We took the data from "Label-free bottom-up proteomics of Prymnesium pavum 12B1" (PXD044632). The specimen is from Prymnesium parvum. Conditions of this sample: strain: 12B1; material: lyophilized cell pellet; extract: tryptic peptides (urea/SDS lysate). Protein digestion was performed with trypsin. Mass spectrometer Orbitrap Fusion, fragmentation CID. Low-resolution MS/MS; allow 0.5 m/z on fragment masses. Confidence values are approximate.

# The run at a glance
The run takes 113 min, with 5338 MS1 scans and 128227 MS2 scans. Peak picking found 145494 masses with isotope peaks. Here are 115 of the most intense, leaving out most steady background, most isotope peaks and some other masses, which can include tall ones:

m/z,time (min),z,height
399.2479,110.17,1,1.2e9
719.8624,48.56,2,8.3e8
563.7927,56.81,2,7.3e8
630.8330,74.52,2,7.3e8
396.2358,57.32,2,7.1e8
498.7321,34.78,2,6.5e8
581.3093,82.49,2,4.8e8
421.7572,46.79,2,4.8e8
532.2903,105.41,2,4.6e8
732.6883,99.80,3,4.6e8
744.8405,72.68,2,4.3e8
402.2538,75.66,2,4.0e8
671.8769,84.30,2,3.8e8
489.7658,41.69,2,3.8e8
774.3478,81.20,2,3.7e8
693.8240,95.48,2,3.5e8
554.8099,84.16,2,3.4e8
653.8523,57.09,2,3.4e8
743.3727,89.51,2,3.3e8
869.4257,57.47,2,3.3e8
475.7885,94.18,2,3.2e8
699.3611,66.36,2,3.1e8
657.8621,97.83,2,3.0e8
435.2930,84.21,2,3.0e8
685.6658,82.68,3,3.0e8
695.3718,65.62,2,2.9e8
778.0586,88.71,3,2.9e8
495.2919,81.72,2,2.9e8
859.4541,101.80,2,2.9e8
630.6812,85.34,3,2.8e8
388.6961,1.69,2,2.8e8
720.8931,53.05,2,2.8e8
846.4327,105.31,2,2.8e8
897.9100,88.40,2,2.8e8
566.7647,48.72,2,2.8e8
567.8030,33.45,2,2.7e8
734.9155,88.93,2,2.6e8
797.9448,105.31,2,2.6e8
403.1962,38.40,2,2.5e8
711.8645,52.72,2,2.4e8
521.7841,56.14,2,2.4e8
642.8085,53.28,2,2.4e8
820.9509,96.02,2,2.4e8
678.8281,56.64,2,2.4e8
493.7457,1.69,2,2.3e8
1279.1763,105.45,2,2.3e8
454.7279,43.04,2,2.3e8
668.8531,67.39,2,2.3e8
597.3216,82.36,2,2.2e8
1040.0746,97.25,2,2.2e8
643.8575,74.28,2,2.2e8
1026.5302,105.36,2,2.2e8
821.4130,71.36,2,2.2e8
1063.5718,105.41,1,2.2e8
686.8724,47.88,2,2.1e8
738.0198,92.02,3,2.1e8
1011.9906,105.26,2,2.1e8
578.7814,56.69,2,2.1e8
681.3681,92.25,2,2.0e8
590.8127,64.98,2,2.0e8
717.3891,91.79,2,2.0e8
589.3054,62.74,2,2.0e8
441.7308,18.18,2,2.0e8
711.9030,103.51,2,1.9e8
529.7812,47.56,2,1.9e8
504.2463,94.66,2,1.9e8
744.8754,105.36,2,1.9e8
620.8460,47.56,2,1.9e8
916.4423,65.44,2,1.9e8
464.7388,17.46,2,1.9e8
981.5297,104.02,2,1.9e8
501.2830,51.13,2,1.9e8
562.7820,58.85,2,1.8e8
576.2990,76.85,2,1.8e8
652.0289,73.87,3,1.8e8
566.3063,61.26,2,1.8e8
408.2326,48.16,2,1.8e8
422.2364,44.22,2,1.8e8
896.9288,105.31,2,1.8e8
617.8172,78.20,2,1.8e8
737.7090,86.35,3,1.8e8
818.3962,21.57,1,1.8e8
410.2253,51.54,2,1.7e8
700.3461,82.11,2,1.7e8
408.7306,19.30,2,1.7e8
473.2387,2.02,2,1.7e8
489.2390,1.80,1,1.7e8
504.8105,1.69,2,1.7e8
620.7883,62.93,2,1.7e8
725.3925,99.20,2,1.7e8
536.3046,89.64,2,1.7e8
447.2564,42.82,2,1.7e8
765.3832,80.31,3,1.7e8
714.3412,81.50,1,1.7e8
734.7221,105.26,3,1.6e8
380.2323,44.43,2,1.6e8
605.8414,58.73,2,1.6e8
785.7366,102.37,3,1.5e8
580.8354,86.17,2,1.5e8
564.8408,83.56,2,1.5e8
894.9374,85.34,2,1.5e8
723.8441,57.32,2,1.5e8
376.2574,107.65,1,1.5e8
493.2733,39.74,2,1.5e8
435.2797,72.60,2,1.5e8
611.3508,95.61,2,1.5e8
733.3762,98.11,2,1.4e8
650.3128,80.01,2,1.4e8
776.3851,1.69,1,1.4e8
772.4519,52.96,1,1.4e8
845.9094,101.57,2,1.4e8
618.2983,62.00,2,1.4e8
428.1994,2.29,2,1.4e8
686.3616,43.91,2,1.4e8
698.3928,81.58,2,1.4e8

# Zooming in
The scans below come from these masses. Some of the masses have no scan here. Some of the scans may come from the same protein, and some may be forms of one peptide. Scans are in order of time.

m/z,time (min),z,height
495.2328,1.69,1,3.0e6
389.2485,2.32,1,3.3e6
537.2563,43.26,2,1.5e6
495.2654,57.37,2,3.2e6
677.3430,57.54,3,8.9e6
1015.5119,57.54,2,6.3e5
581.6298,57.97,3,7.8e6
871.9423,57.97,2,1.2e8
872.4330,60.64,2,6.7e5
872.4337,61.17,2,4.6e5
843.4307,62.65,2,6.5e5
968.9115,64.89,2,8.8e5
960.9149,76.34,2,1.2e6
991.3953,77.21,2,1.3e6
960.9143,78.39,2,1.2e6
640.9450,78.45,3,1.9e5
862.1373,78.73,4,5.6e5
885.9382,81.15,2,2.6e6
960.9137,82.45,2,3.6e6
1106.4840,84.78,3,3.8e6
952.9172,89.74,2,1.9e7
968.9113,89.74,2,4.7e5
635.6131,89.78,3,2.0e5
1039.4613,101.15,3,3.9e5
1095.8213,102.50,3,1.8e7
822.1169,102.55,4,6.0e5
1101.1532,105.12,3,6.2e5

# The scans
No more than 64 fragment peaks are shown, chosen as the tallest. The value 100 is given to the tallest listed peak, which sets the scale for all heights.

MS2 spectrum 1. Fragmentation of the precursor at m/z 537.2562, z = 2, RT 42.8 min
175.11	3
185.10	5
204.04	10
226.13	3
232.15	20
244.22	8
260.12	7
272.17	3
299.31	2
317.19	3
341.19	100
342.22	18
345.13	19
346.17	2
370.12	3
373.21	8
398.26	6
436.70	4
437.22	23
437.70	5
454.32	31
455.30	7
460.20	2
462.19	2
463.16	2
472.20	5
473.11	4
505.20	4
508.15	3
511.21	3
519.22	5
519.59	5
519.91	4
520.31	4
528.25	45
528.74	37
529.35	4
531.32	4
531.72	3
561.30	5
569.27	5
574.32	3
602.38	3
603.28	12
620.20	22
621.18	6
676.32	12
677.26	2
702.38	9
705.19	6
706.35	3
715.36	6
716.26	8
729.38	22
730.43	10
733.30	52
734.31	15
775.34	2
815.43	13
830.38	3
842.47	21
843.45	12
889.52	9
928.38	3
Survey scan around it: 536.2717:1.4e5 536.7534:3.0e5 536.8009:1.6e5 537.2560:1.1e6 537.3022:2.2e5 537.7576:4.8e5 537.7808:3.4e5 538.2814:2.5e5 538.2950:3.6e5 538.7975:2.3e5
Assignments: 204.04 a2; 226.13 y2-H2O; 232.15 b2; 244.22 y2; 317.19 a3; 341.19 y3; 345.13 b3; 437.22 y4-NH3; 454.32 y4; 455.30 y4 isotope; 505.20 b4; 528.25 precursor-H2O^2; 569.27 y5; 620.20 b5; 621.18 b5 isotope; 715.36 b6-H2O; 729.38 y6; 730.43 y6 isotope; 733.30 b6; 734.31 b6 isotope; 830.38 b7; 842.47 y7; 843.45 y7 isotope
Best match: C(+57.02)AIC(+57.02)DIPPK
Assignment confidence: 0.99
Lower-ranked matches: nothing close

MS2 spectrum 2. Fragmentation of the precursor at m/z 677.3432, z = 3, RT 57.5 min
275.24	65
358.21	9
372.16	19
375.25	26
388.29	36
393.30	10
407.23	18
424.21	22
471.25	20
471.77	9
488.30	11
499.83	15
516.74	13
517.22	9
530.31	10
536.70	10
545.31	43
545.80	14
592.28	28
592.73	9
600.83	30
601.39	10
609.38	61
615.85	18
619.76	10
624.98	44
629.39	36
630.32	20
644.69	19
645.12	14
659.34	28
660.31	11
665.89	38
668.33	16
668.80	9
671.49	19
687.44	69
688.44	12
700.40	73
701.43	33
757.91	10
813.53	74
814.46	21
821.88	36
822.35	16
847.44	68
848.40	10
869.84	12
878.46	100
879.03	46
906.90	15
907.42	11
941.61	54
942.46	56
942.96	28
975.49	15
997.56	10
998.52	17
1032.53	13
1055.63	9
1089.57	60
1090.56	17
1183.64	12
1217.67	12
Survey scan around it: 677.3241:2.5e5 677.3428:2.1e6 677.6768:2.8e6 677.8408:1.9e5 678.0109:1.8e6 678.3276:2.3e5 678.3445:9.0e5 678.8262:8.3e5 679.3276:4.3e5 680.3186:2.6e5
Assignments: 275.24 y3; 388.29 y4; 407.23 b7^2; 424.21 y8^2; 471.25 b8^2; 488.30 y9^2; 499.83 b9^2; 516.74 y10^2; 530.31 b4; 545.31 y11^2; 592.28 b11^2; 601.39 a5; 609.38 y12^2; 629.39 b5; 665.89 y13^2; 671.49 precursor-H2O^3; 687.44 y7; 688.44 y7 isotope; 700.40 b6; 757.91 b14^2; 813.53 b7; 814.46 b7 isotope; 821.88 b15^2; 847.44 y8; 848.40 y8 isotope; 878.46 b16^2; 906.90 b17^2; 941.61 b8; 942.46 b18^2; 975.49 y9; 998.52 b9; 1032.53 y10; 1055.63 b10; 1089.57 y11; 1090.56 y11 isotope; 1183.64 b11; 1217.67 y12
Best match: MREIVAIQGGQC(+57.02)GNQIGAK
Assignment confidence: 0.99
Lower-ranked matches: nothing close

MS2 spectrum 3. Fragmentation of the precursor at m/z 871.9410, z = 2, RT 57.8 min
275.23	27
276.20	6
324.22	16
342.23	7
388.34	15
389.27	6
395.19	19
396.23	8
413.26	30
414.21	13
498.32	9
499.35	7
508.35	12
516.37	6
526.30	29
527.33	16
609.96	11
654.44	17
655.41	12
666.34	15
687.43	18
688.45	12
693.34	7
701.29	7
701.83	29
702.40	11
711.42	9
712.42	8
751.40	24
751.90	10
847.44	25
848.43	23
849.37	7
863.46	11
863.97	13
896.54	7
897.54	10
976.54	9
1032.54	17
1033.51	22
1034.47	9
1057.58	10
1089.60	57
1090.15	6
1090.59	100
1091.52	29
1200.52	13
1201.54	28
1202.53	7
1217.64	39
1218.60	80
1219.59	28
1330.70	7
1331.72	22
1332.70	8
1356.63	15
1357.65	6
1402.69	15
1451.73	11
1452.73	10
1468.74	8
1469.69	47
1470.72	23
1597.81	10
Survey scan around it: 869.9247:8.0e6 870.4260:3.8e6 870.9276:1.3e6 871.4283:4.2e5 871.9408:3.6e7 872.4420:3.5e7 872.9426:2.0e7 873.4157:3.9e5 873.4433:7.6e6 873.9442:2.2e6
Relative to scan 2, this peptide measures about 287.14 Da lighter. Recurring here: scan 2's y3, y4, y7, y8, y10, y11 and y12. Moved by the same mass: that scan's b5 to 342.23 (b3 here), b6 to 413.26 (b4 here), b7 to 526.30 (b5 here), b8 to 654.44 (b6 here), b9 to 711.42 (b7 here).
Assignments: 275.23 y3; 324.22 b3-H2O; 342.23 b3; 388.34 y4; 395.19 b4-H2O; 413.26 b4; 498.32 y5-H2O or a5; 508.35 b5-H2O; 516.37 y5; 526.30 b5; 654.44 b6; 687.43 y7; 693.34 b7-H2O; 701.29 y14^2; 711.42 b7; 751.40 b8-NH3; 847.44 y8; 896.54 b9; 1032.54 y10; 1089.60 y11; 1200.52 y12-NH3; 1217.64 y12; 1330.70 y13; 1451.73 b14-NH3; 1452.73 b14-NH3 isotope; 1468.74 b14
Best match: EIVAIQGGQC(+57.02)GNQIGAK
Assignment confidence: 0.99
Lower-ranked matches: nothing close

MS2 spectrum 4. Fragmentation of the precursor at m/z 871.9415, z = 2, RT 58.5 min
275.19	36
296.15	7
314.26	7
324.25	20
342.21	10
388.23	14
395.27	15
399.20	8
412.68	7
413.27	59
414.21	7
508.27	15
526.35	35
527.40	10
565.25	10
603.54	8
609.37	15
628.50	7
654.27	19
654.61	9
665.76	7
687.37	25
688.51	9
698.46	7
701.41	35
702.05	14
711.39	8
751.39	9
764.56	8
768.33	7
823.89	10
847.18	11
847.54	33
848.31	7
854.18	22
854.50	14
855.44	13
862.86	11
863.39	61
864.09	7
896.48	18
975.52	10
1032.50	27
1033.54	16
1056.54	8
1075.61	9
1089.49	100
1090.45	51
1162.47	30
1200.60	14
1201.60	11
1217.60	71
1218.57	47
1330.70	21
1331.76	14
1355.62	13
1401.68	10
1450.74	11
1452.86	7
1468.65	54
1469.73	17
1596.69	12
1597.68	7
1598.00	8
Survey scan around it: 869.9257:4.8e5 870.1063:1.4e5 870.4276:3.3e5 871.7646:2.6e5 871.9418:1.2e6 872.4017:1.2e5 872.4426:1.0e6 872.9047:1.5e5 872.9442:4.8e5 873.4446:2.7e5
The same precursor as scan 3. Recurring here: that scan's y4, y7, y8, y10, y11, y12, y13 and y14^2.
Assignments: 275.19 y3; 314.26 a3; 324.25 b3-H2O; 342.21 b3; 388.23 y4; 395.27 b4-H2O; 413.27 b4; 414.21 b4 isotope; 508.27 b5-H2O; 526.35 b5; 527.40 b5 isotope; 609.37 y12^2; 654.27 b6; 665.76 y13^2; 687.37 y7; 688.51 y7 isotope; 701.41 y14^2; 711.39 b7; 751.39 b8-NH3; 768.33 b8; 847.54 y8; 863.39 precursor-H2O^2; 896.48 b9; 975.52 y9; 1032.50 y10; 1033.54 y10 isotope; 1056.54 b10; 1089.49 y11; 1090.45 y11 isotope; 1200.60 y12-NH3; 1201.60 y12-NH3 isotope; 1217.60 y12; 1218.57 y12 isotope; 1330.70 y13; 1331.76 y13 isotope; 1355.62 b13; 1401.68 y14; 1450.74 b14-H2O; 1468.65 b14; 1469.73 b14 isotope; 1596.69 b16; 1597.68 b16 isotope
Best match: EIVAIQGGQC(+57.02)GNQIGAK
Assignment confidence: 0.99
Lower-ranked matches: nothing close

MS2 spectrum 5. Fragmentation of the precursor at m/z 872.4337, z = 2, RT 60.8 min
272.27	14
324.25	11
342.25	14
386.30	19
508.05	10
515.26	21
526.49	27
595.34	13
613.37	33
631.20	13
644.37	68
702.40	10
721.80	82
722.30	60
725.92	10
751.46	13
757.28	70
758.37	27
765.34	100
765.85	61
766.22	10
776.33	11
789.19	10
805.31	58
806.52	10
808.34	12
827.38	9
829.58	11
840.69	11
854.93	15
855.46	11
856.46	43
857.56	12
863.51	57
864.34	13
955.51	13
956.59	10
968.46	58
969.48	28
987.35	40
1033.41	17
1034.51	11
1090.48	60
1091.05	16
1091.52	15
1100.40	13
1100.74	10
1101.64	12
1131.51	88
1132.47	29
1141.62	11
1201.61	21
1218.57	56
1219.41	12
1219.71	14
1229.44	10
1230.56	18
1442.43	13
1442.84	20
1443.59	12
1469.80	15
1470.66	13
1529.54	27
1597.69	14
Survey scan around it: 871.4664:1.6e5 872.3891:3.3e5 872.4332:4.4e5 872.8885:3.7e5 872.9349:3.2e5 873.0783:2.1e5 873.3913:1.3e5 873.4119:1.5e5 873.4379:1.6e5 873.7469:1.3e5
Assignments: 324.25 b3-H2O; 342.25 b3; 526.49 b5; 613.37 y6-H2O; 631.20 y6; 751.46 b8-NH3 or y15^2; 863.51 precursor-H2O^2; 1033.41 y10; 1034.51 y10 isotope; 1090.48 y11; 1201.61 y12-NH3; 1218.57 y12; 1219.41 y12 isotope; 1469.80 b14; 1470.66 b14 isotope; 1597.69 b16
Best match: EIVAIQGGQC(+57.02)GN(+0.98)QIGAK
Assignment confidence: 0.55
Lower-ranked matches: EIVAIQGGQC(+57.02)GNQ(+0.98)IGAK 0.25; EIVAIQGGQ(+0.98)C(+57.02)GNQIGAK 0.15

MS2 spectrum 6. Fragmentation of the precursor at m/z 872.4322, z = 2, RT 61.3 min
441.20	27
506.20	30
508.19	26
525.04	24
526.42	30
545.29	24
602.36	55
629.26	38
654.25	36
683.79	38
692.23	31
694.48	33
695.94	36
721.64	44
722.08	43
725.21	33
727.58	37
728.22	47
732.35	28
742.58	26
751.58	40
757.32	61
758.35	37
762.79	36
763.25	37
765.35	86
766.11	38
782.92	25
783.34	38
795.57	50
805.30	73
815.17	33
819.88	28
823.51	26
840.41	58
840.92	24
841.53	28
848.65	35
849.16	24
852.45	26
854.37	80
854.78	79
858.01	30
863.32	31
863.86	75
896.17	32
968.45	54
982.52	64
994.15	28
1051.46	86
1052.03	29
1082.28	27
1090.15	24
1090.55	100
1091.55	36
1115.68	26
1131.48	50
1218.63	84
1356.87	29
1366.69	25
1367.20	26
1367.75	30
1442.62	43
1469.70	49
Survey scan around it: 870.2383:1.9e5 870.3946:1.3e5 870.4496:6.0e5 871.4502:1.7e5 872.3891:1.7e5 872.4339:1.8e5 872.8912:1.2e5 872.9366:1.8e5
Assignments: 508.19 b5-H2O; 526.42 b5; 654.25 b6; 694.48 b7-NH3; 751.58 y15^2; 848.65 y8; 863.86 precursor-H2O^2; 1090.55 y11; 1091.55 y11 isotope; 1218.63 y12; 1356.87 b13; 1469.70 b14
Best match: EIVAIQGGQC(+57.02)GN(+0.98)QIGAK
Assignment confidence: 0.35
Lower-ranked matches: EIVAIQGGQC(+57.02)GNQ(+0.98)IGAK 0.15

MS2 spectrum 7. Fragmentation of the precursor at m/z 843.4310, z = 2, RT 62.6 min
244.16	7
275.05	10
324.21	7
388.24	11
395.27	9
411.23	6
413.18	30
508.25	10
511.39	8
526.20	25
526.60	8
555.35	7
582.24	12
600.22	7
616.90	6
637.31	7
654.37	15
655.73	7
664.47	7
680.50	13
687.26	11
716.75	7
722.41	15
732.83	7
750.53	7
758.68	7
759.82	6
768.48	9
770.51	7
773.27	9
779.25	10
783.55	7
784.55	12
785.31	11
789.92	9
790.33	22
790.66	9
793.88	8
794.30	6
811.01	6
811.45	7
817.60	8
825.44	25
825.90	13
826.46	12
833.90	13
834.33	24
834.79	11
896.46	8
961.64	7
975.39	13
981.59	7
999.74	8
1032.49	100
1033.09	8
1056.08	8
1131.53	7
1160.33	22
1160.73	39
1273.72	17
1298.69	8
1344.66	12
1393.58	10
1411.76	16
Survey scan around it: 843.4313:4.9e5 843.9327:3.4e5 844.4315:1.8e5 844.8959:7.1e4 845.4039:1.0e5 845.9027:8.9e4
Against scan 3, the neutral mass is about 57.02 Da lighter. The peaks in common include that scan's b4, b5, b6, b9, y3, y4 and y7. Moved by the same mass: that scan's b14 to 1411.76, y8 to 790.33, y10 to 975.39, y11 to 1032.49, y12 to 1160.73.
Assignments: 275.05 y3; 324.21 b3-H2O; 388.24 y4; 395.27 b4-H2O; 413.18 b4; 508.25 b5-H2O; 526.20 b5; 654.37 b6; 687.26 y7; 722.41 y15^2; 750.53 b8-H2O; 768.48 b8; 773.27 y8-NH3; 779.25 y16^2; 790.33 y8; 834.33 precursor-H2O^2; 896.46 b9; 975.39 y10; 981.59 b10-H2O; 1032.49 y11; 1160.73 y12; 1273.72 y13; 1298.69 b13; 1344.66 y14; 1393.58 b14-H2O; 1411.76 b14
Best match: EIVAIQGGQCGNQIGAK
Assignment confidence: 0.99
Lower-ranked matches: nothing close

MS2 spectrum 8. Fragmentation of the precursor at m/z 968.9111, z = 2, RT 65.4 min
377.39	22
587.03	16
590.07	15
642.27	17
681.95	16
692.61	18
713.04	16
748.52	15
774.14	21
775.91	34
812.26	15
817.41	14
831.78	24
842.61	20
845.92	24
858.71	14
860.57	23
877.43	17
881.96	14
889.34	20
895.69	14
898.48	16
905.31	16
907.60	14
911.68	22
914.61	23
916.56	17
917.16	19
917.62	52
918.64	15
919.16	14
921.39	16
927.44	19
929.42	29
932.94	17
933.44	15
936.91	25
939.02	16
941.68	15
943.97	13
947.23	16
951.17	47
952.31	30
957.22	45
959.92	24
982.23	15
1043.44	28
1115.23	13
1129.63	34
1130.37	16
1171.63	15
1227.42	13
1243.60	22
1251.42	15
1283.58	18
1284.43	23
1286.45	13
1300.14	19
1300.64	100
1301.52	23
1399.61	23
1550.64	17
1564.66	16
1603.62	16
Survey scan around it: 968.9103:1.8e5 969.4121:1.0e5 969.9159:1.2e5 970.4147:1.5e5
Assignments: 377.39 y3; 774.14 y13^2; 877.43 b9-H2O; 895.69 y16^2 or b9; 941.68 y7; 959.92 precursor-H2O^2; 1129.63 y9; 1243.60 y10; 1283.58 y11-NH3; 1300.64 y11; 1301.52 y11 isotope; 1399.61 y12; 1603.62 y14
Best match: M(+15.99)SVGFVGNSTC(+57.02)M(+15.99)QEVMK
Assignment confidence: 0.80
Lower-ranked matches: M(+15.99)SVGFVGNSTC(+57.02)MQEVM(+15.99)K 0.15

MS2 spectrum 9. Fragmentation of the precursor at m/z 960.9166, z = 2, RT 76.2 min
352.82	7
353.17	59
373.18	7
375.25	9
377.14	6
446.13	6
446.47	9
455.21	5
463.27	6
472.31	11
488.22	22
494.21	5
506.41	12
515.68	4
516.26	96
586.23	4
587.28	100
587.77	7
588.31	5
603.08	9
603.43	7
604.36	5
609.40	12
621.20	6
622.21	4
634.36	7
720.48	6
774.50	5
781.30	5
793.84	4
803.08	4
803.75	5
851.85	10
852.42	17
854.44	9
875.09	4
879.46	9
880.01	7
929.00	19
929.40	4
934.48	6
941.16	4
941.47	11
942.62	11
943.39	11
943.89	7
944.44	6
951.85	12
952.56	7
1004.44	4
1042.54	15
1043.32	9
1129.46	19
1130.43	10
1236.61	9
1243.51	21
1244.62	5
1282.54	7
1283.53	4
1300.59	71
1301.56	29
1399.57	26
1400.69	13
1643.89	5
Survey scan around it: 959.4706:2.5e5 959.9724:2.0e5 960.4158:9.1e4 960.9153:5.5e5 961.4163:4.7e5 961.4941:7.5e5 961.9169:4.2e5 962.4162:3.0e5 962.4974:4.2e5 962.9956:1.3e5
Assignments: 375.25 b4; 377.14 y3; 488.22 y4-H2O; 494.21 a5; 506.41 y4; 603.43 b6-H2O; 634.36 y5; 774.50 b8-H2O; 781.30 y6; 851.85 y15^2; 879.46 b9; 941.47 y7; 951.85 precursor-H2O^2; 1042.54 y8; 1129.46 y9; 1130.43 y9 isotope; 1243.51 y10; 1244.62 y10 isotope; 1282.54 y11-H2O; 1300.59 y11; 1301.56 y11 isotope; 1399.57 y12; 1400.69 y12 isotope
Best match: MSVGFVGNSTC(+57.02)M(+15.99)QEVMK
Assignment confidence: 0.99
Lower-ranked matches: nothing close

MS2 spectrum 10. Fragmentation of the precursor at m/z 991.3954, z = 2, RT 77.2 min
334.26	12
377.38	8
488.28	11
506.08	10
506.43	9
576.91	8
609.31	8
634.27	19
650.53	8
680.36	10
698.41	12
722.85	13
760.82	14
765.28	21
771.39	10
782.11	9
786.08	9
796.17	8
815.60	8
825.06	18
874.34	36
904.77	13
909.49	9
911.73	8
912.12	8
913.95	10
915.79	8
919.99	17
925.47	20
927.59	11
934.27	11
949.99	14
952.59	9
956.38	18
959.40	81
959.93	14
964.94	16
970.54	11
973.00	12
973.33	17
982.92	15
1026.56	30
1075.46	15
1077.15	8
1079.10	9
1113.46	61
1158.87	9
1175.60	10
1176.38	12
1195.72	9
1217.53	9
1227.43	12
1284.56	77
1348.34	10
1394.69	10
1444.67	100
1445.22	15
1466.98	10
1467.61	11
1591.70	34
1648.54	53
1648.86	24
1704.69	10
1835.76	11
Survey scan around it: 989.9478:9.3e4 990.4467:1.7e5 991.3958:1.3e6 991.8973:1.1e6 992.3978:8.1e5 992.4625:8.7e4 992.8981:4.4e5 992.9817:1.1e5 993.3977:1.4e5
Assignments: 334.26 b3; 377.38 y3; 488.28 y4-H2O; 506.08 y4; 609.31 b11^2; 634.27 y5; 680.36 b6-H2O; 698.41 b6; 722.85 y12^2; 765.28 y6; 825.06 y14^2; 874.34 y15^2; 925.47 y7; 956.38 b9; 1026.56 y8; 1113.46 y9; 1217.53 b11; 1227.43 y10; 1284.56 y11; 1348.34 b12; 1444.67 y12; 1591.70 y13; 1648.54 y14; 1704.69 b15; 1835.76 b16
Best match: M(+15.99)SVGFC(+57.02)GNSTC(+57.02)MQEVMK
Assignment confidence: 0.99
Lower-ranked matches: nothing close

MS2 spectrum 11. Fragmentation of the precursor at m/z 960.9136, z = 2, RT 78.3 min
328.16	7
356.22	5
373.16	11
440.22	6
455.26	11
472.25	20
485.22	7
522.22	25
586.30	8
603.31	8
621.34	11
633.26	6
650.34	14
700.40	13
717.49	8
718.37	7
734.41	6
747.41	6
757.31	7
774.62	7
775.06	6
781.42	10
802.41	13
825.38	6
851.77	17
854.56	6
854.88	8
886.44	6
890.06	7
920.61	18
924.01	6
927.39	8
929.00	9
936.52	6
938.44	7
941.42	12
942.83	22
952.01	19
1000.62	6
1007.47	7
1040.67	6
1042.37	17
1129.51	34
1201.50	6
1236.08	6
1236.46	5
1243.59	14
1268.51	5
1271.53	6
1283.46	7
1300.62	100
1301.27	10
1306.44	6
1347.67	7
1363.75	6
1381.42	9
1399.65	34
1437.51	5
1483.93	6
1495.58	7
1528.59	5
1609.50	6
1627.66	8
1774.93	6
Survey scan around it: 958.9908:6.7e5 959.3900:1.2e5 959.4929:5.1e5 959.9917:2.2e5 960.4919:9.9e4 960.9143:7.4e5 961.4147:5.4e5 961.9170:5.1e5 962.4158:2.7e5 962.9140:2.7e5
The same precursor as scan 9, but 2 min later. A modification may sit on another residue here, which would move the fragments between the two sites. Recurring here: scan 9's y6, y7, y8, y9, y10, y11, y12 and y15^2.
Assignments: 522.22 y4 or b5; 603.31 b6-H2O; 621.34 b6; 633.26 y5-NH3; 650.34 y5; 700.40 y12^2; 781.42 y6; 802.41 y14^2; 851.77 y15^2; 886.44 y16-H2O^2; 941.42 y7; 952.01 precursor-H2O^2; 1042.37 y8; 1129.51 y9; 1243.59 y10; 1271.53 b12; 1283.46 y11-NH3; 1300.62 y11; 1399.65 y12; 1528.59 b14; 1627.66 b15
Best match: MSVGFVGNSTC(+57.02)MQEVM(+15.99)K
Assignment confidence: 0.99
Lower-ranked matches: nothing close

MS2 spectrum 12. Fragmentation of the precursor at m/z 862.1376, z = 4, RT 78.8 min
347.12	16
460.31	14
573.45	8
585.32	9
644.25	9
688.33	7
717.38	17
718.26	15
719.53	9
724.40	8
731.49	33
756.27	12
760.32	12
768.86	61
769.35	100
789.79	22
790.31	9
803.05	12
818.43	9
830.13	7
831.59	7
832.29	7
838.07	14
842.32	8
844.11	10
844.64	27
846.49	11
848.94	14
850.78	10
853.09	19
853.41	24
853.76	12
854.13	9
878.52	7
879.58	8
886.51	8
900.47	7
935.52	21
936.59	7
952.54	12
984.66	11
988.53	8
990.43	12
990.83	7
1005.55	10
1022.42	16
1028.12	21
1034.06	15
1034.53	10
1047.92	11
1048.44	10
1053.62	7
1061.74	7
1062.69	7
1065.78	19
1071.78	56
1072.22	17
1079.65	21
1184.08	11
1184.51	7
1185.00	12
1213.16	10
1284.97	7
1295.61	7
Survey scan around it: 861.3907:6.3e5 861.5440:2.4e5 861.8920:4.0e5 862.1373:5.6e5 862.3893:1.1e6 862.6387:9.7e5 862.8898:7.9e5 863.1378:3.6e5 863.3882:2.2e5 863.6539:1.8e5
Assignments: 347.12 y3; 460.31 y4; 573.45 y5; 731.49 y7; 756.27 b21^3; 790.31 b7; 878.52 y8; 879.58 b15^2; 886.51 y19-H2O^2 or y26^3; 935.52 y9; 936.59 y9 isotope; 1005.55 y10-NH3; 1022.42 y10; 1047.92 b18^2; 1071.78 b31^3; 1079.65 y11; 1184.08 b22^2
Best match: KEAEGC(+57.02)DC(+57.02)LQGFNM(+15.99)THSLGGGTGSGM(+15.99)GTLLISK
Assignment confidence: 0.90
Lower-ranked matches: nothing close

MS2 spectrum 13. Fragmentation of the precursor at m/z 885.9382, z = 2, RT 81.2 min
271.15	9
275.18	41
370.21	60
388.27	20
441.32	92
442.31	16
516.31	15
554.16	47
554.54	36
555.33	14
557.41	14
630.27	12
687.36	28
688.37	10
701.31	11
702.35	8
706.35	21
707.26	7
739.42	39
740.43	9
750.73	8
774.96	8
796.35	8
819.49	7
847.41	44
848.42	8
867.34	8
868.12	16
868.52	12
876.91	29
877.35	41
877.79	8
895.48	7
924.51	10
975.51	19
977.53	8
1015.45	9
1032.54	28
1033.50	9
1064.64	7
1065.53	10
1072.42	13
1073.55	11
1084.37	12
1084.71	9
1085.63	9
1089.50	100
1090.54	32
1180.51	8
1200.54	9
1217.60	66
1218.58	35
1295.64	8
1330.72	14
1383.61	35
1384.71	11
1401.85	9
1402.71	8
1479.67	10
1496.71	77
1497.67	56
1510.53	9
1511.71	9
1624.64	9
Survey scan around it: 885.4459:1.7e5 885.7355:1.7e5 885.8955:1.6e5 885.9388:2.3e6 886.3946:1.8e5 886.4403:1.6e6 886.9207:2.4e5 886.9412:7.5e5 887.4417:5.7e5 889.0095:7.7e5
Relative to scan 4, this peptide measures about 27.99 Da heavier. The peaks in common include scan 4's y8, y9, y10, y11, y12, y13, y14 and y14^2. Shifted by that mass: that scan's b3 to 370.21, b4 to 441.32, b5 to 554.16, b7 to 739.42, b8 to 796.35.
Assignments: 271.15 b2; 275.18 y3; 370.21 b3; 388.27 y4; 441.32 b4; 442.31 b4 isotope; 516.31 y5; 554.16 b5; 630.27 y6; 687.36 y7; 688.37 y7 isotope; 701.31 y14^2; 739.42 b7; 740.43 b7 isotope; 796.35 b8; 847.41 y8; 848.42 y8 isotope; 877.35 precursor-H2O^2; 924.51 b9; 975.51 y9; 1015.45 y10-NH3; 1032.54 y10; 1033.50 y10 isotope; 1072.42 y11-NH3; 1073.55 y11-NH3 isotope; 1084.37 b10; 1089.50 y11; 1090.54 y11 isotope; 1200.54 y12-NH3; 1217.60 y12; 1218.58 y12 isotope; 1330.72 y13; 1383.61 b13; 1401.85 y14; 1402.71 y14 isotope; 1479.67 b14-NH3; 1496.71 b14; 1497.67 b14 isotope; 1624.64 b16
Best match: (+27.99)-EIVAIQGGQC(+57.02)GNQIGAK
Assignment confidence: 0.90
Lower-ranked matches: nothing close

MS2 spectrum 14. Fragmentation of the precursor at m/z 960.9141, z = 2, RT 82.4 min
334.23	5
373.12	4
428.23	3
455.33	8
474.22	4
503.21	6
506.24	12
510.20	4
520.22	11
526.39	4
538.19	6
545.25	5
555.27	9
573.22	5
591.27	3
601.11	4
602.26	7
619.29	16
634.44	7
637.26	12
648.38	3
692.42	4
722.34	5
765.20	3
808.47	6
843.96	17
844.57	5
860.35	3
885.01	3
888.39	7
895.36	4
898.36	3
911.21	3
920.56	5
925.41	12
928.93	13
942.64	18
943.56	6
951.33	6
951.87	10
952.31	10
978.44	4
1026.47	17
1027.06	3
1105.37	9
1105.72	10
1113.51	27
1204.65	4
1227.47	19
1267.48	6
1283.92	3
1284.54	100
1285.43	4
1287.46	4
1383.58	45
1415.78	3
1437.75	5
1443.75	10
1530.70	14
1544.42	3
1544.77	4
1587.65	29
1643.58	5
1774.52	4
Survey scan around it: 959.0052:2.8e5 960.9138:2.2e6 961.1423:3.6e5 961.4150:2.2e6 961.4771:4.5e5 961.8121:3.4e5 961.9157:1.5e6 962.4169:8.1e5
Assignments: 334.23 b3; 373.12 b4-H2O; 506.24 y4; 510.20 a5; 520.22 b5-H2O; 538.19 b5; 619.29 b6-H2O; 634.44 y5; 637.26 b6; 692.42 y12^2; 808.47 b8; 843.96 y15^2; 895.36 b9; 925.41 y7; 951.87 precursor-H2O^2; 978.44 b10-H2O; 1026.47 y8; 1113.51 y9; 1227.47 y10; 1267.48 y11-NH3; 1284.54 y11; 1285.43 y11 isotope; 1287.46 b12; 1383.58 y12; 1530.70 y13; 1544.77 b14; 1587.65 y14; 1643.58 b15
Best match: M(+15.99)SVGFVGNSTC(+57.02)MQEVMK
Assignment confidence: 0.99
Lower-ranked matches: nothing close

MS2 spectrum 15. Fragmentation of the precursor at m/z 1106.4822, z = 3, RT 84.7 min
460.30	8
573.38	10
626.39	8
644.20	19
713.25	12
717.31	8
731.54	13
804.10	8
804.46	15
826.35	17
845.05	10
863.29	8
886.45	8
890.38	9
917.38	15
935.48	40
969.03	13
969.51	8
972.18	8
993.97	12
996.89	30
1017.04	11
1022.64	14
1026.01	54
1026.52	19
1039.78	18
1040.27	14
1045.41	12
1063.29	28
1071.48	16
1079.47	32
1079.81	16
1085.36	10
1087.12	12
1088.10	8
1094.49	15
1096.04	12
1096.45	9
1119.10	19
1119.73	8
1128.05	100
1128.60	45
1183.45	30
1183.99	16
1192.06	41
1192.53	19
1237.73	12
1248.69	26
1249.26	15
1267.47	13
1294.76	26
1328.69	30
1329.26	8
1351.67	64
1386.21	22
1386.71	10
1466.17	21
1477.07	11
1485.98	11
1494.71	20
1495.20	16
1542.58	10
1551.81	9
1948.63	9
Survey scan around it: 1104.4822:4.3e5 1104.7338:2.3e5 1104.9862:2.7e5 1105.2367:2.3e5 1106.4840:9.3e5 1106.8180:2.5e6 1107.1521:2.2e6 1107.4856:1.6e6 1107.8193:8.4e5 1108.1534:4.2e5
Against scan 12, this peptide measures about 128.10 Da lighter. Recurring here: scan 12's y4, y5, y7, y9, y10 and y11.
Assignments: 460.30 y4; 573.38 y5; 644.20 b6-H2O; 731.54 y7; 804.10 b7-H2O; 845.05 y18^2; 917.38 b8-H2O or y9-H2O; 935.48 y9; 969.03 y20^2; 996.89 y29^3; 1017.04 y21-H2O^2; 1022.64 y10; 1026.01 y21^2; 1039.78 y30^3; 1045.41 b9-H2O; 1063.29 b9; 1079.47 y11; 1119.10 y23-H2O^2; 1128.05 y23^2; 1192.06 y24^2 or b23^2; 1237.73 y13; 1248.69 y25^2; 1267.47 b11; 1294.76 y14; 1328.69 y26^2; 1351.67 y15; 1386.21 y27^2; 1466.17 y28^2; 1477.07 b29-H2O^2; 1485.98 b29^2 or y29-H2O^2; 1494.71 y29^2; 1542.58 b30^2; 1551.81 y17
Best match: EAEGC(+57.02)DC(+57.02)LQGFNM(+15.99)THSLGGGTGSGM(+15.99)GTLLISK
Assignment confidence: 0.99
Lower-ranked matches: nothing close

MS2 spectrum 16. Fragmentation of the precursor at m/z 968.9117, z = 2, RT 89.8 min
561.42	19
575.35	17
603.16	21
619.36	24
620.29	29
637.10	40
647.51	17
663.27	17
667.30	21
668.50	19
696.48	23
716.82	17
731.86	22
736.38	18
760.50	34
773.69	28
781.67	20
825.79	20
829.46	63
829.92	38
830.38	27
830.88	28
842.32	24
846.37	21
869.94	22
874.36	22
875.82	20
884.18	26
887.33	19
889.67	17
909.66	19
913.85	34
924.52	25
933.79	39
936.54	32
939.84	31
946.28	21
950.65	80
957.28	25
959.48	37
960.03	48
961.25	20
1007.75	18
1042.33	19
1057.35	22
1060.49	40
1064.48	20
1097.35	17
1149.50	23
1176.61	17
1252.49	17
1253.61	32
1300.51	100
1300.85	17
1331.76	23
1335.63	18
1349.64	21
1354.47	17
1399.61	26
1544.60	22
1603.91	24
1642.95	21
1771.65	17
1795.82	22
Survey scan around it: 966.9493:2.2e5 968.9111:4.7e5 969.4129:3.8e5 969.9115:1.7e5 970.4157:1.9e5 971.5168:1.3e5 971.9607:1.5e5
Compared with scan 9, this peptide measures about 15.99 Da heavier. The peaks in common include scan 9's y8, y11 and y12.
Assignments: 619.36 b6-H2O; 637.10 b6; 960.03 precursor-H2O^2; 1042.33 y8; 1300.51 y11; 1399.61 y12; 1603.91 y14
Best match: M(+15.99)SVGFVGNSTC(+57.02)M(+15.99)QEVMK
Assignment confidence: 0.60
Lower-ranked matches: M(+15.99)SVGFVGNSTC(+57.02)MQEVM(+15.99)K 0.30

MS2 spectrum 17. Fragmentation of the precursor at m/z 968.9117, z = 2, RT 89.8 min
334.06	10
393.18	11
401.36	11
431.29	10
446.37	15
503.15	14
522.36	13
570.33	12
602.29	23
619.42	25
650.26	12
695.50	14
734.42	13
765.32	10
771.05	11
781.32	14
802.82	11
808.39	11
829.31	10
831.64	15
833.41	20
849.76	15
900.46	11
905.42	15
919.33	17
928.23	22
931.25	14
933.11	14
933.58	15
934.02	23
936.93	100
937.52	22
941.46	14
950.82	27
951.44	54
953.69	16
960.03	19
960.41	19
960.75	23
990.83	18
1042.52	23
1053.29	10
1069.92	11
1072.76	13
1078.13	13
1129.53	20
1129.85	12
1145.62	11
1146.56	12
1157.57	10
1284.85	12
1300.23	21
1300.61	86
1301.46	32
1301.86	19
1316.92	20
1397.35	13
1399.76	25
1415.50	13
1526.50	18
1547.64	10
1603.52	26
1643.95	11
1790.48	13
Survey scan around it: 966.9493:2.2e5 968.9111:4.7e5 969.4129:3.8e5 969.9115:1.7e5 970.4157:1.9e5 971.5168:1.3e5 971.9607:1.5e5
Relative to scan 9, this peptide measures about 15.99 Da heavier. Shared peaks include that scan's y6, y7, y8, y9, y11 and y12. Moved by the same mass: that scan's y3 to 393.18, y4 to 522.36, y5 to 650.26.
Assignments: 334.06 b3; 393.18 y3; 522.36 y4; 619.42 b6-H2O; 650.26 y5; 781.32 y6; 808.39 b8; 941.46 y7; 960.03 precursor-H2O^2; 1042.52 y8; 1129.53 y9; 1300.61 y11; 1301.46 y11 isotope; 1399.76 y12; 1415.50 b13; 1603.52 y14
Best match: M(+15.99)SVGFVGNSTC(+57.02)MQEVM(+15.99)K
Assignment confidence: 0.99
Lower-ranked matches: nothing close

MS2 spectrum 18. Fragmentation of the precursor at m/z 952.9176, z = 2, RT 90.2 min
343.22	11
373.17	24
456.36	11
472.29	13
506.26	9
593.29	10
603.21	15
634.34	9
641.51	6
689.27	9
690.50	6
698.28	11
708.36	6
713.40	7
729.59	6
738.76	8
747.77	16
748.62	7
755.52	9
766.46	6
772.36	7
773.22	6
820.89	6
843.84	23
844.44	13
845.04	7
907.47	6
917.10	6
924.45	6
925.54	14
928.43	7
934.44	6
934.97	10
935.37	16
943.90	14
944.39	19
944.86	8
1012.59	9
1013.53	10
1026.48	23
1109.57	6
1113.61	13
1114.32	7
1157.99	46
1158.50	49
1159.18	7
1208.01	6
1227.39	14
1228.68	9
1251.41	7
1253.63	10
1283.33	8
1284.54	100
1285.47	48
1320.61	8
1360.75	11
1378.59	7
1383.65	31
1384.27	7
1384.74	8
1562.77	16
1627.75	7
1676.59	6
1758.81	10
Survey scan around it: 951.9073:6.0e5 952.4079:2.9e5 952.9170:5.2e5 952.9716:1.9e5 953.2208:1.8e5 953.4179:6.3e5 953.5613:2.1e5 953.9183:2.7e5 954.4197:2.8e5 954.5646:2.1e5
Compared with scan 11, the neutral mass is about 15.99 Da lighter. Shared peaks include scan 11's b15. Moved by the same mass: scan 11's y5 to 634.34, y7 to 925.54, y8 to 1026.48, y9 to 1113.61, y11 to 1284.54.
Assignments: 506.26 y4; 593.29 a6; 603.21 b6-H2O; 634.34 y5; 843.84 y15^2; 907.47 y7-H2O; 925.54 y7; 943.90 precursor-H2O^2; 1026.48 y8; 1113.61 y9; 1253.63 b12-H2O; 1284.54 y11; 1285.47 y11 isotope; 1383.65 y12; 1627.75 b15; 1758.81 b16
Best match: MSVGFVGNSTC(+57.02)MQEVMK
Assignment confidence: 0.99
Lower-ranked matches: nothing close

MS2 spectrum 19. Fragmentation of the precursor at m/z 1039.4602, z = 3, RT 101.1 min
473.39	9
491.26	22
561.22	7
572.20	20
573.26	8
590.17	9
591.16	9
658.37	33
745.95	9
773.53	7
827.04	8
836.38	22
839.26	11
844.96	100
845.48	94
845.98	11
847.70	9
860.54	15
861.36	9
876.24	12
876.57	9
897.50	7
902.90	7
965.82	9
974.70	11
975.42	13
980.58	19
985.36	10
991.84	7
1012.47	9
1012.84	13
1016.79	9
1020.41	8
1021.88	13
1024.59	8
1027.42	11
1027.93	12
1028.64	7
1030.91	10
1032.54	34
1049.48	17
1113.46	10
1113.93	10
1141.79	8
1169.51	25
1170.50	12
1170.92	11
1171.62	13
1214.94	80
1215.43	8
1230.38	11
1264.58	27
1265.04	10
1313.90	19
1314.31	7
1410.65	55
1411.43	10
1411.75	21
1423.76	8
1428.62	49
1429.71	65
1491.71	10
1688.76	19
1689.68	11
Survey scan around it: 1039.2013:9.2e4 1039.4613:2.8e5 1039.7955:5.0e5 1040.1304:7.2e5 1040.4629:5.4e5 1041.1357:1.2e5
Assignments: 491.26 b3; 572.20 b4-H2O; 573.26 b4-H2O isotope; 590.17 b4; 658.37 y5; 745.95 y13^2; 773.53 y6; 844.96 y15^2; 860.54 y7; 861.36 y7 isotope; 876.24 y24^3; 902.90 y16^2; 974.70 b17^2; 975.42 y8; 980.58 y18^2; 1020.41 b8; 1032.54 y9; 1049.48 y19^2; 1113.46 y20^2; 1169.51 y10; 1170.50 y10 isotope; 1170.92 y21^2; 1214.94 y22^2; 1230.38 b22^2; 1313.90 y24^2; 1410.65 b12-H2O; 1428.62 b12; 1688.76 y15; 1689.68 y15 isotope
Best match: (+27.99)-FWEVVSDEHGVDPTGTYHGDSDLQLER
Assignment confidence: 0.80
Lower-ranked matches: nothing close

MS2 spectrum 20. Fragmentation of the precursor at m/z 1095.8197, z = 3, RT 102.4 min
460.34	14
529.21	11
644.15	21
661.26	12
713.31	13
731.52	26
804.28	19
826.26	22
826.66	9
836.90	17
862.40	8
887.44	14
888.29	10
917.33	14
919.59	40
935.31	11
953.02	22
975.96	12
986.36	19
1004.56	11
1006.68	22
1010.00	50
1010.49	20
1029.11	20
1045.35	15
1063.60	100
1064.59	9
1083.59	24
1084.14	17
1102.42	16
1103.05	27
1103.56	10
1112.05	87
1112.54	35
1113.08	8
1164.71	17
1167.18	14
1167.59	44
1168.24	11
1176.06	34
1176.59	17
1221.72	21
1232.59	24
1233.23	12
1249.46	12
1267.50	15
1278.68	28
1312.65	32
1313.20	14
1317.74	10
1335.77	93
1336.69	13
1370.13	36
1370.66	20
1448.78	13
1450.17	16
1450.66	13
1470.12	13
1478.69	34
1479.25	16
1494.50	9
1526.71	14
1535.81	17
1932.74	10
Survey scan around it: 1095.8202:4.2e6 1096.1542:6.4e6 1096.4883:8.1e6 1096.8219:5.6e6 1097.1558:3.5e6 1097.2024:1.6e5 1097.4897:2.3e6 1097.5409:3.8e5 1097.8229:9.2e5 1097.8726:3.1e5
Compared with scan 15, the neutral mass is about 31.99 Da lighter. Shared peaks include scan 15's b11, y4 and y7. Moved by the same mass, divided by the ion's charge: that scan's b30^2 to 1526.71, y20^2 to 953.02, y21^2 to 1010.00, y25^2 to 1232.59, y26^2 to 1312.65.
Assignments: 460.34 y4; 529.21 b5-H2O; 644.15 b6-H2O; 731.52 y7; 804.28 b7-H2O; 836.90 y18^2; 887.44 y19^2; 917.33 b8-H2O; 919.59 y9; 935.31 b8; 953.02 y20^2; 975.96 b17^2; 986.36 y29^3; 1004.56 b18^2; 1006.68 y10; 1010.00 y21^2; 1045.35 b9-H2O; 1063.60 y11; 1064.59 y11 isotope; 1083.59 y22^2; 1102.42 b10-H2O; 1103.05 b21-H2O^2 or y23-H2O^2; 1112.05 b21^2 or y23^2; 1164.71 y12; 1167.18 y24-H2O^2; 1176.06 y24^2; 1221.72 y13; 1232.59 y25^2; 1249.46 b11-H2O; 1267.50 b11; 1278.68 y14; 1312.65 y26^2; 1317.74 y15-H2O; 1335.77 y15; 1336.69 y15 isotope; 1370.13 y27^2; 1448.78 y16; 1450.17 y28^2; 1478.69 y29^2; 1494.50 b13-H2O; 1526.71 b30^2; 1535.81 y17
Best match: EAEGC(+57.02)DC(+57.02)LQGFNMTHSLGGGTGSGMGTLLISK
Assignment confidence: 0.99
Lower-ranked matches: nothing close

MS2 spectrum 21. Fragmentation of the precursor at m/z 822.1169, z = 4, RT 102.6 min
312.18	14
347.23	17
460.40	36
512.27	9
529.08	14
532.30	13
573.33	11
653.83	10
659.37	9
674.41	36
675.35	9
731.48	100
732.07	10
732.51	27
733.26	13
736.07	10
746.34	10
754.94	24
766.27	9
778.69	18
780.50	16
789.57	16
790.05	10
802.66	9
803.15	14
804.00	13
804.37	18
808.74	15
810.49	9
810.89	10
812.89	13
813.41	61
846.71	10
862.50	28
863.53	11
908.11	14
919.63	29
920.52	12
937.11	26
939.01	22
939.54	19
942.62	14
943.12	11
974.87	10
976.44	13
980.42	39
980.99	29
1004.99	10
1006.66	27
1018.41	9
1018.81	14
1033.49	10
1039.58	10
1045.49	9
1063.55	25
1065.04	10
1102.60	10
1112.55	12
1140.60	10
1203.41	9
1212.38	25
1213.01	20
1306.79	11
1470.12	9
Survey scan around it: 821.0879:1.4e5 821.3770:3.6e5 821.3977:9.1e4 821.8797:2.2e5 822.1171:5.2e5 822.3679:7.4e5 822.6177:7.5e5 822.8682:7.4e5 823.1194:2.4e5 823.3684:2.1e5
The same neutral mass as scan 20, at another charge and at about the same time. The peaks in common include that scan's y4, y7, y10 and y11.
Assignments: 312.18 b3-H2O; 347.23 y3; 460.40 y4; 532.30 y11^2 or b9^2; 573.33 y5; 674.41 y6; 675.35 y6 isotope; 731.48 y7; 862.50 y8; 863.53 y8 isotope; 919.63 y9 or b16^2; 1006.66 y10; 1063.55 y11; 1140.60 b22^2; 1212.38 b24^2; 1306.79 b26^2
Best match: EAEGC(+57.02)DC(+57.02)LQGFNMTHSLGGGTGSGMGTLLISK
Assignment confidence: 0.90
Lower-ranked matches: nothing close

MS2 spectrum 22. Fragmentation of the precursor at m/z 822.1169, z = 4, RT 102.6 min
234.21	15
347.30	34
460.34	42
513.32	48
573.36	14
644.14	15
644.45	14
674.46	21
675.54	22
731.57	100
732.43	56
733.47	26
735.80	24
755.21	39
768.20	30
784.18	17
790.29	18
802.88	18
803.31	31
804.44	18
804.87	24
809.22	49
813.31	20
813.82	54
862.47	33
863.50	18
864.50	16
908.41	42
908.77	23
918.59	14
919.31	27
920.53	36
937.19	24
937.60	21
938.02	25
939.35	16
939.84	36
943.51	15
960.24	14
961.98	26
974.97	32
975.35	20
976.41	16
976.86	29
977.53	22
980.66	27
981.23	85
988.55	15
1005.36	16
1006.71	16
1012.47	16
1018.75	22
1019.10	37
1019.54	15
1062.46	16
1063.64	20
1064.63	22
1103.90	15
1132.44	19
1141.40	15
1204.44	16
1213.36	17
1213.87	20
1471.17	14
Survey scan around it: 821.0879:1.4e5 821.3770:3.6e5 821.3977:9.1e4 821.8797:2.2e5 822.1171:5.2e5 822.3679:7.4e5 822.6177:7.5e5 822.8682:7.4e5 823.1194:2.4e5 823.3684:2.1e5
Same precursor as scan 21 and at about the same time. The peaks in common include that scan's y3, y4, y5, y6, y7, y8, y10 and y11.
Assignments: 234.21 y2; 347.30 y3; 460.34 y4; 573.36 y5; 644.14 b6-H2O; 674.46 y6; 731.57 y7; 732.43 y7 isotope; 768.20 y17^2; 862.47 y8; 863.50 y8 isotope; 919.31 b16^2 or y9; 988.55 y10-H2O; 1006.71 y10; 1063.64 y11
Best match: EAEGC(+57.02)DC(+57.02)LQGFNMTHSLGGGTGSGMGTLLISK
Assignment confidence: 0.90
Lower-ranked matches: nothing close

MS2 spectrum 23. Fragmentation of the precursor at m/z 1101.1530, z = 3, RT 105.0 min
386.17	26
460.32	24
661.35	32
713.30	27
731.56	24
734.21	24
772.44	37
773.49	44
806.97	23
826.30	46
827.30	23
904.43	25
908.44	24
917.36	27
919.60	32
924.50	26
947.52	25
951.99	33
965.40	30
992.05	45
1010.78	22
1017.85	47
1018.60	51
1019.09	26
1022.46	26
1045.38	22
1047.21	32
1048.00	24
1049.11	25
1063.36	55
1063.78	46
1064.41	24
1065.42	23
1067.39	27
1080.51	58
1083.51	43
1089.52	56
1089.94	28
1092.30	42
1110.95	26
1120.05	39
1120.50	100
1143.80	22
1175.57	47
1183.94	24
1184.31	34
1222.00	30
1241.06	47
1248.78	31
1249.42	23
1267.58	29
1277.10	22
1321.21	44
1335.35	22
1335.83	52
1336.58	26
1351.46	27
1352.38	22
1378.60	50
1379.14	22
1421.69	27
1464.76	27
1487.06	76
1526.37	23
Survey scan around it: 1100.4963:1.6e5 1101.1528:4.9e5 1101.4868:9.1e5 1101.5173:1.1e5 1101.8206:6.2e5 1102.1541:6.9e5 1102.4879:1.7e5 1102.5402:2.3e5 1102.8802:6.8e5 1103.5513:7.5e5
Relative to scan 15, the neutral mass is about 15.99 Da lighter. The peaks in common include that scan's b9, b11, y4 and y7. Shifted by that mass, divided by the ion's charge: that scan's y9 to 919.60, y11 to 1063.78, y13 to 1222.00, y15 to 1335.83, y21^2 to 1017.85.
Assignments: 460.32 y4; 731.56 y7; 917.36 b8-H2O; 919.60 y9; 1017.85 y21^2; 1045.38 b9-H2O; 1063.36 b9; 1063.78 y11; 1120.05 b21^2 or y23^2; 1184.31 y24^2; 1222.00 y13; 1241.06 y25^2; 1249.42 b11-H2O; 1267.58 b11; 1277.10 b25-H2O^2; 1335.83 y15; 1378.60 y27^2; 1421.69 b28^2; 1487.06 y29^2
Best match: EAEGC(+57.02)DC(+57.02)LQGFNM(+15.99)THSLGGGTGSGMGTLLISK
Assignment confidence: 0.85
Lower-ranked matches: EAEGC(+57.02)DC(+57.02)LQGFNMTHSLGGGTGSGM(+15.99)GTLLISK 0.05

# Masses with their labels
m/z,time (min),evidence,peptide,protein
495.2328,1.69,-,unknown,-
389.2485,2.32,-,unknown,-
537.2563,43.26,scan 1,C(+57.02)AIC(+57.02)DIPPK,Tubulin beta chain (A0AB34ILT0)
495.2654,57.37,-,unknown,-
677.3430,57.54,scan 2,MREIVAIQGGQC(+57.02)GNQIGAK,Tubulin beta chain (A0AB34ILT0)
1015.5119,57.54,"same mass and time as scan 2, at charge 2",MREIVAIQGGQC(+57.02)GNQIGAK,Tubulin beta chain (A0AB34ILT0)
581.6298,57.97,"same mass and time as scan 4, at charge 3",EIVAIQGGQC(+57.02)GNQIGAK,Tubulin beta chain (A0AB34ILT0)
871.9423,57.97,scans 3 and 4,EIVAIQGGQC(+57.02)GNQIGAK,Tubulin beta chain (A0AB34ILT0)
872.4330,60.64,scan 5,EIVAIQGGQC(+57.02)GN(+0.98)QIGAK (site uncertain),Tubulin beta chain (A0AB34ILT0)
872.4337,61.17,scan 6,EIVAIQGGQC(+57.02)GN(+0.98)QIGAK (only a guess),"Tubulin beta chain (A0AB34ILT0), if the peptide is right"
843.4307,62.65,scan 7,EIVAIQGGQCGNQIGAK,Tubulin beta chain (A0AB34ILT0)
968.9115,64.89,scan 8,M(+15.99)SVGFVGNSTC(+57.02)M(+15.99)QEVMK (site uncertain),a variant or close relative of Tubulin beta chain (A0AB34ILT0)
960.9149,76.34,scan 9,MSVGFVGNSTC(+57.02)M(+15.99)QEVMK,a variant or close relative of Tubulin beta chain (A0AB34ILT0)
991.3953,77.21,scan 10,M(+15.99)SVGFC(+57.02)GNSTC(+57.02)MQEVMK,Tubulin beta chain (A0AB34ILT0)
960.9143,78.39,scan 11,MSVGFVGNSTC(+57.02)MQEVM(+15.99)K,a variant or close relative of Tubulin beta chain (A0AB34ILT0)
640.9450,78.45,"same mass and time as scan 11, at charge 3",MSVGFVGNSTC(+57.02)MQEVM(+15.99)K,a variant or close relative of Tubulin beta chain (A0AB34ILT0)
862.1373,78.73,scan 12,KEAEGC(+57.02)DC(+57.02)LQGFNM(+15.99)THSLGGGTGSGM(+15.99)GTLLISK,Tubulin beta chain (A0AB34ILT0)
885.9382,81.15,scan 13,(+27.99)-EIVAIQGGQC(+57.02)GNQIGAK,Tubulin beta chain (A0AB34ILT0)
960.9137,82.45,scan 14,M(+15.99)SVGFVGNSTC(+57.02)MQEVMK,a variant or close relative of Tubulin beta chain (A0AB34ILT0)
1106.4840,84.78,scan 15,EAEGC(+57.02)DC(+57.02)LQGFNM(+15.99)THSLGGGTGSGM(+15.99)GTLLISK,Tubulin beta chain (A0AB34ILT0)
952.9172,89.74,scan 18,MSVGFVGNSTC(+57.02)MQEVMK,a variant or close relative of Tubulin beta chain (A0AB34ILT0)
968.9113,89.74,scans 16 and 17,M(+15.99)SVGFVGNSTC(+57.02)MQEVM(+15.99)K,a variant or close relative of Tubulin beta chain (A0AB34ILT0)
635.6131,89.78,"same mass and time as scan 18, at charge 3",MSVGFVGNSTC(+57.02)MQEVMK,a variant or close relative of Tubulin beta chain (A0AB34ILT0)
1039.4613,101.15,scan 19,(+27.99)-FWEVVSDEHGVDPTGTYHGDSDLQLER (uncertain),"Tubulin beta chain (A0AB34ILT0), if the peptide is right"
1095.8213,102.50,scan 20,EAEGC(+57.02)DC(+57.02)LQGFNMTHSLGGGTGSGMGTLLISK,Tubulin beta chain (A0AB34ILT0)
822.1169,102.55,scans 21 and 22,EAEGC(+57.02)DC(+57.02)LQGFNMTHSLGGGTGSGMGTLLISK,Tubulin beta chain (A0AB34ILT0)
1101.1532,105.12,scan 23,EAEGC(+57.02)DC(+57.02)LQGFNM(+15.99)THSLGGGTGSGMGTLLISK (site uncertain),Tubulin beta chain (A0AB34ILT0)

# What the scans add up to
- Scans 1, 2, 3, 4, 5, 7, 8, 9, 10, 11, 12, 13, 14, 15, 16, 17, 18, 20, 21, 22 and 23: 7 peptides of Tubulin beta chain (AB1Y20_011413, A0AB34ILT0) or of its close relatives. Scans 6 and 19 may belong here too.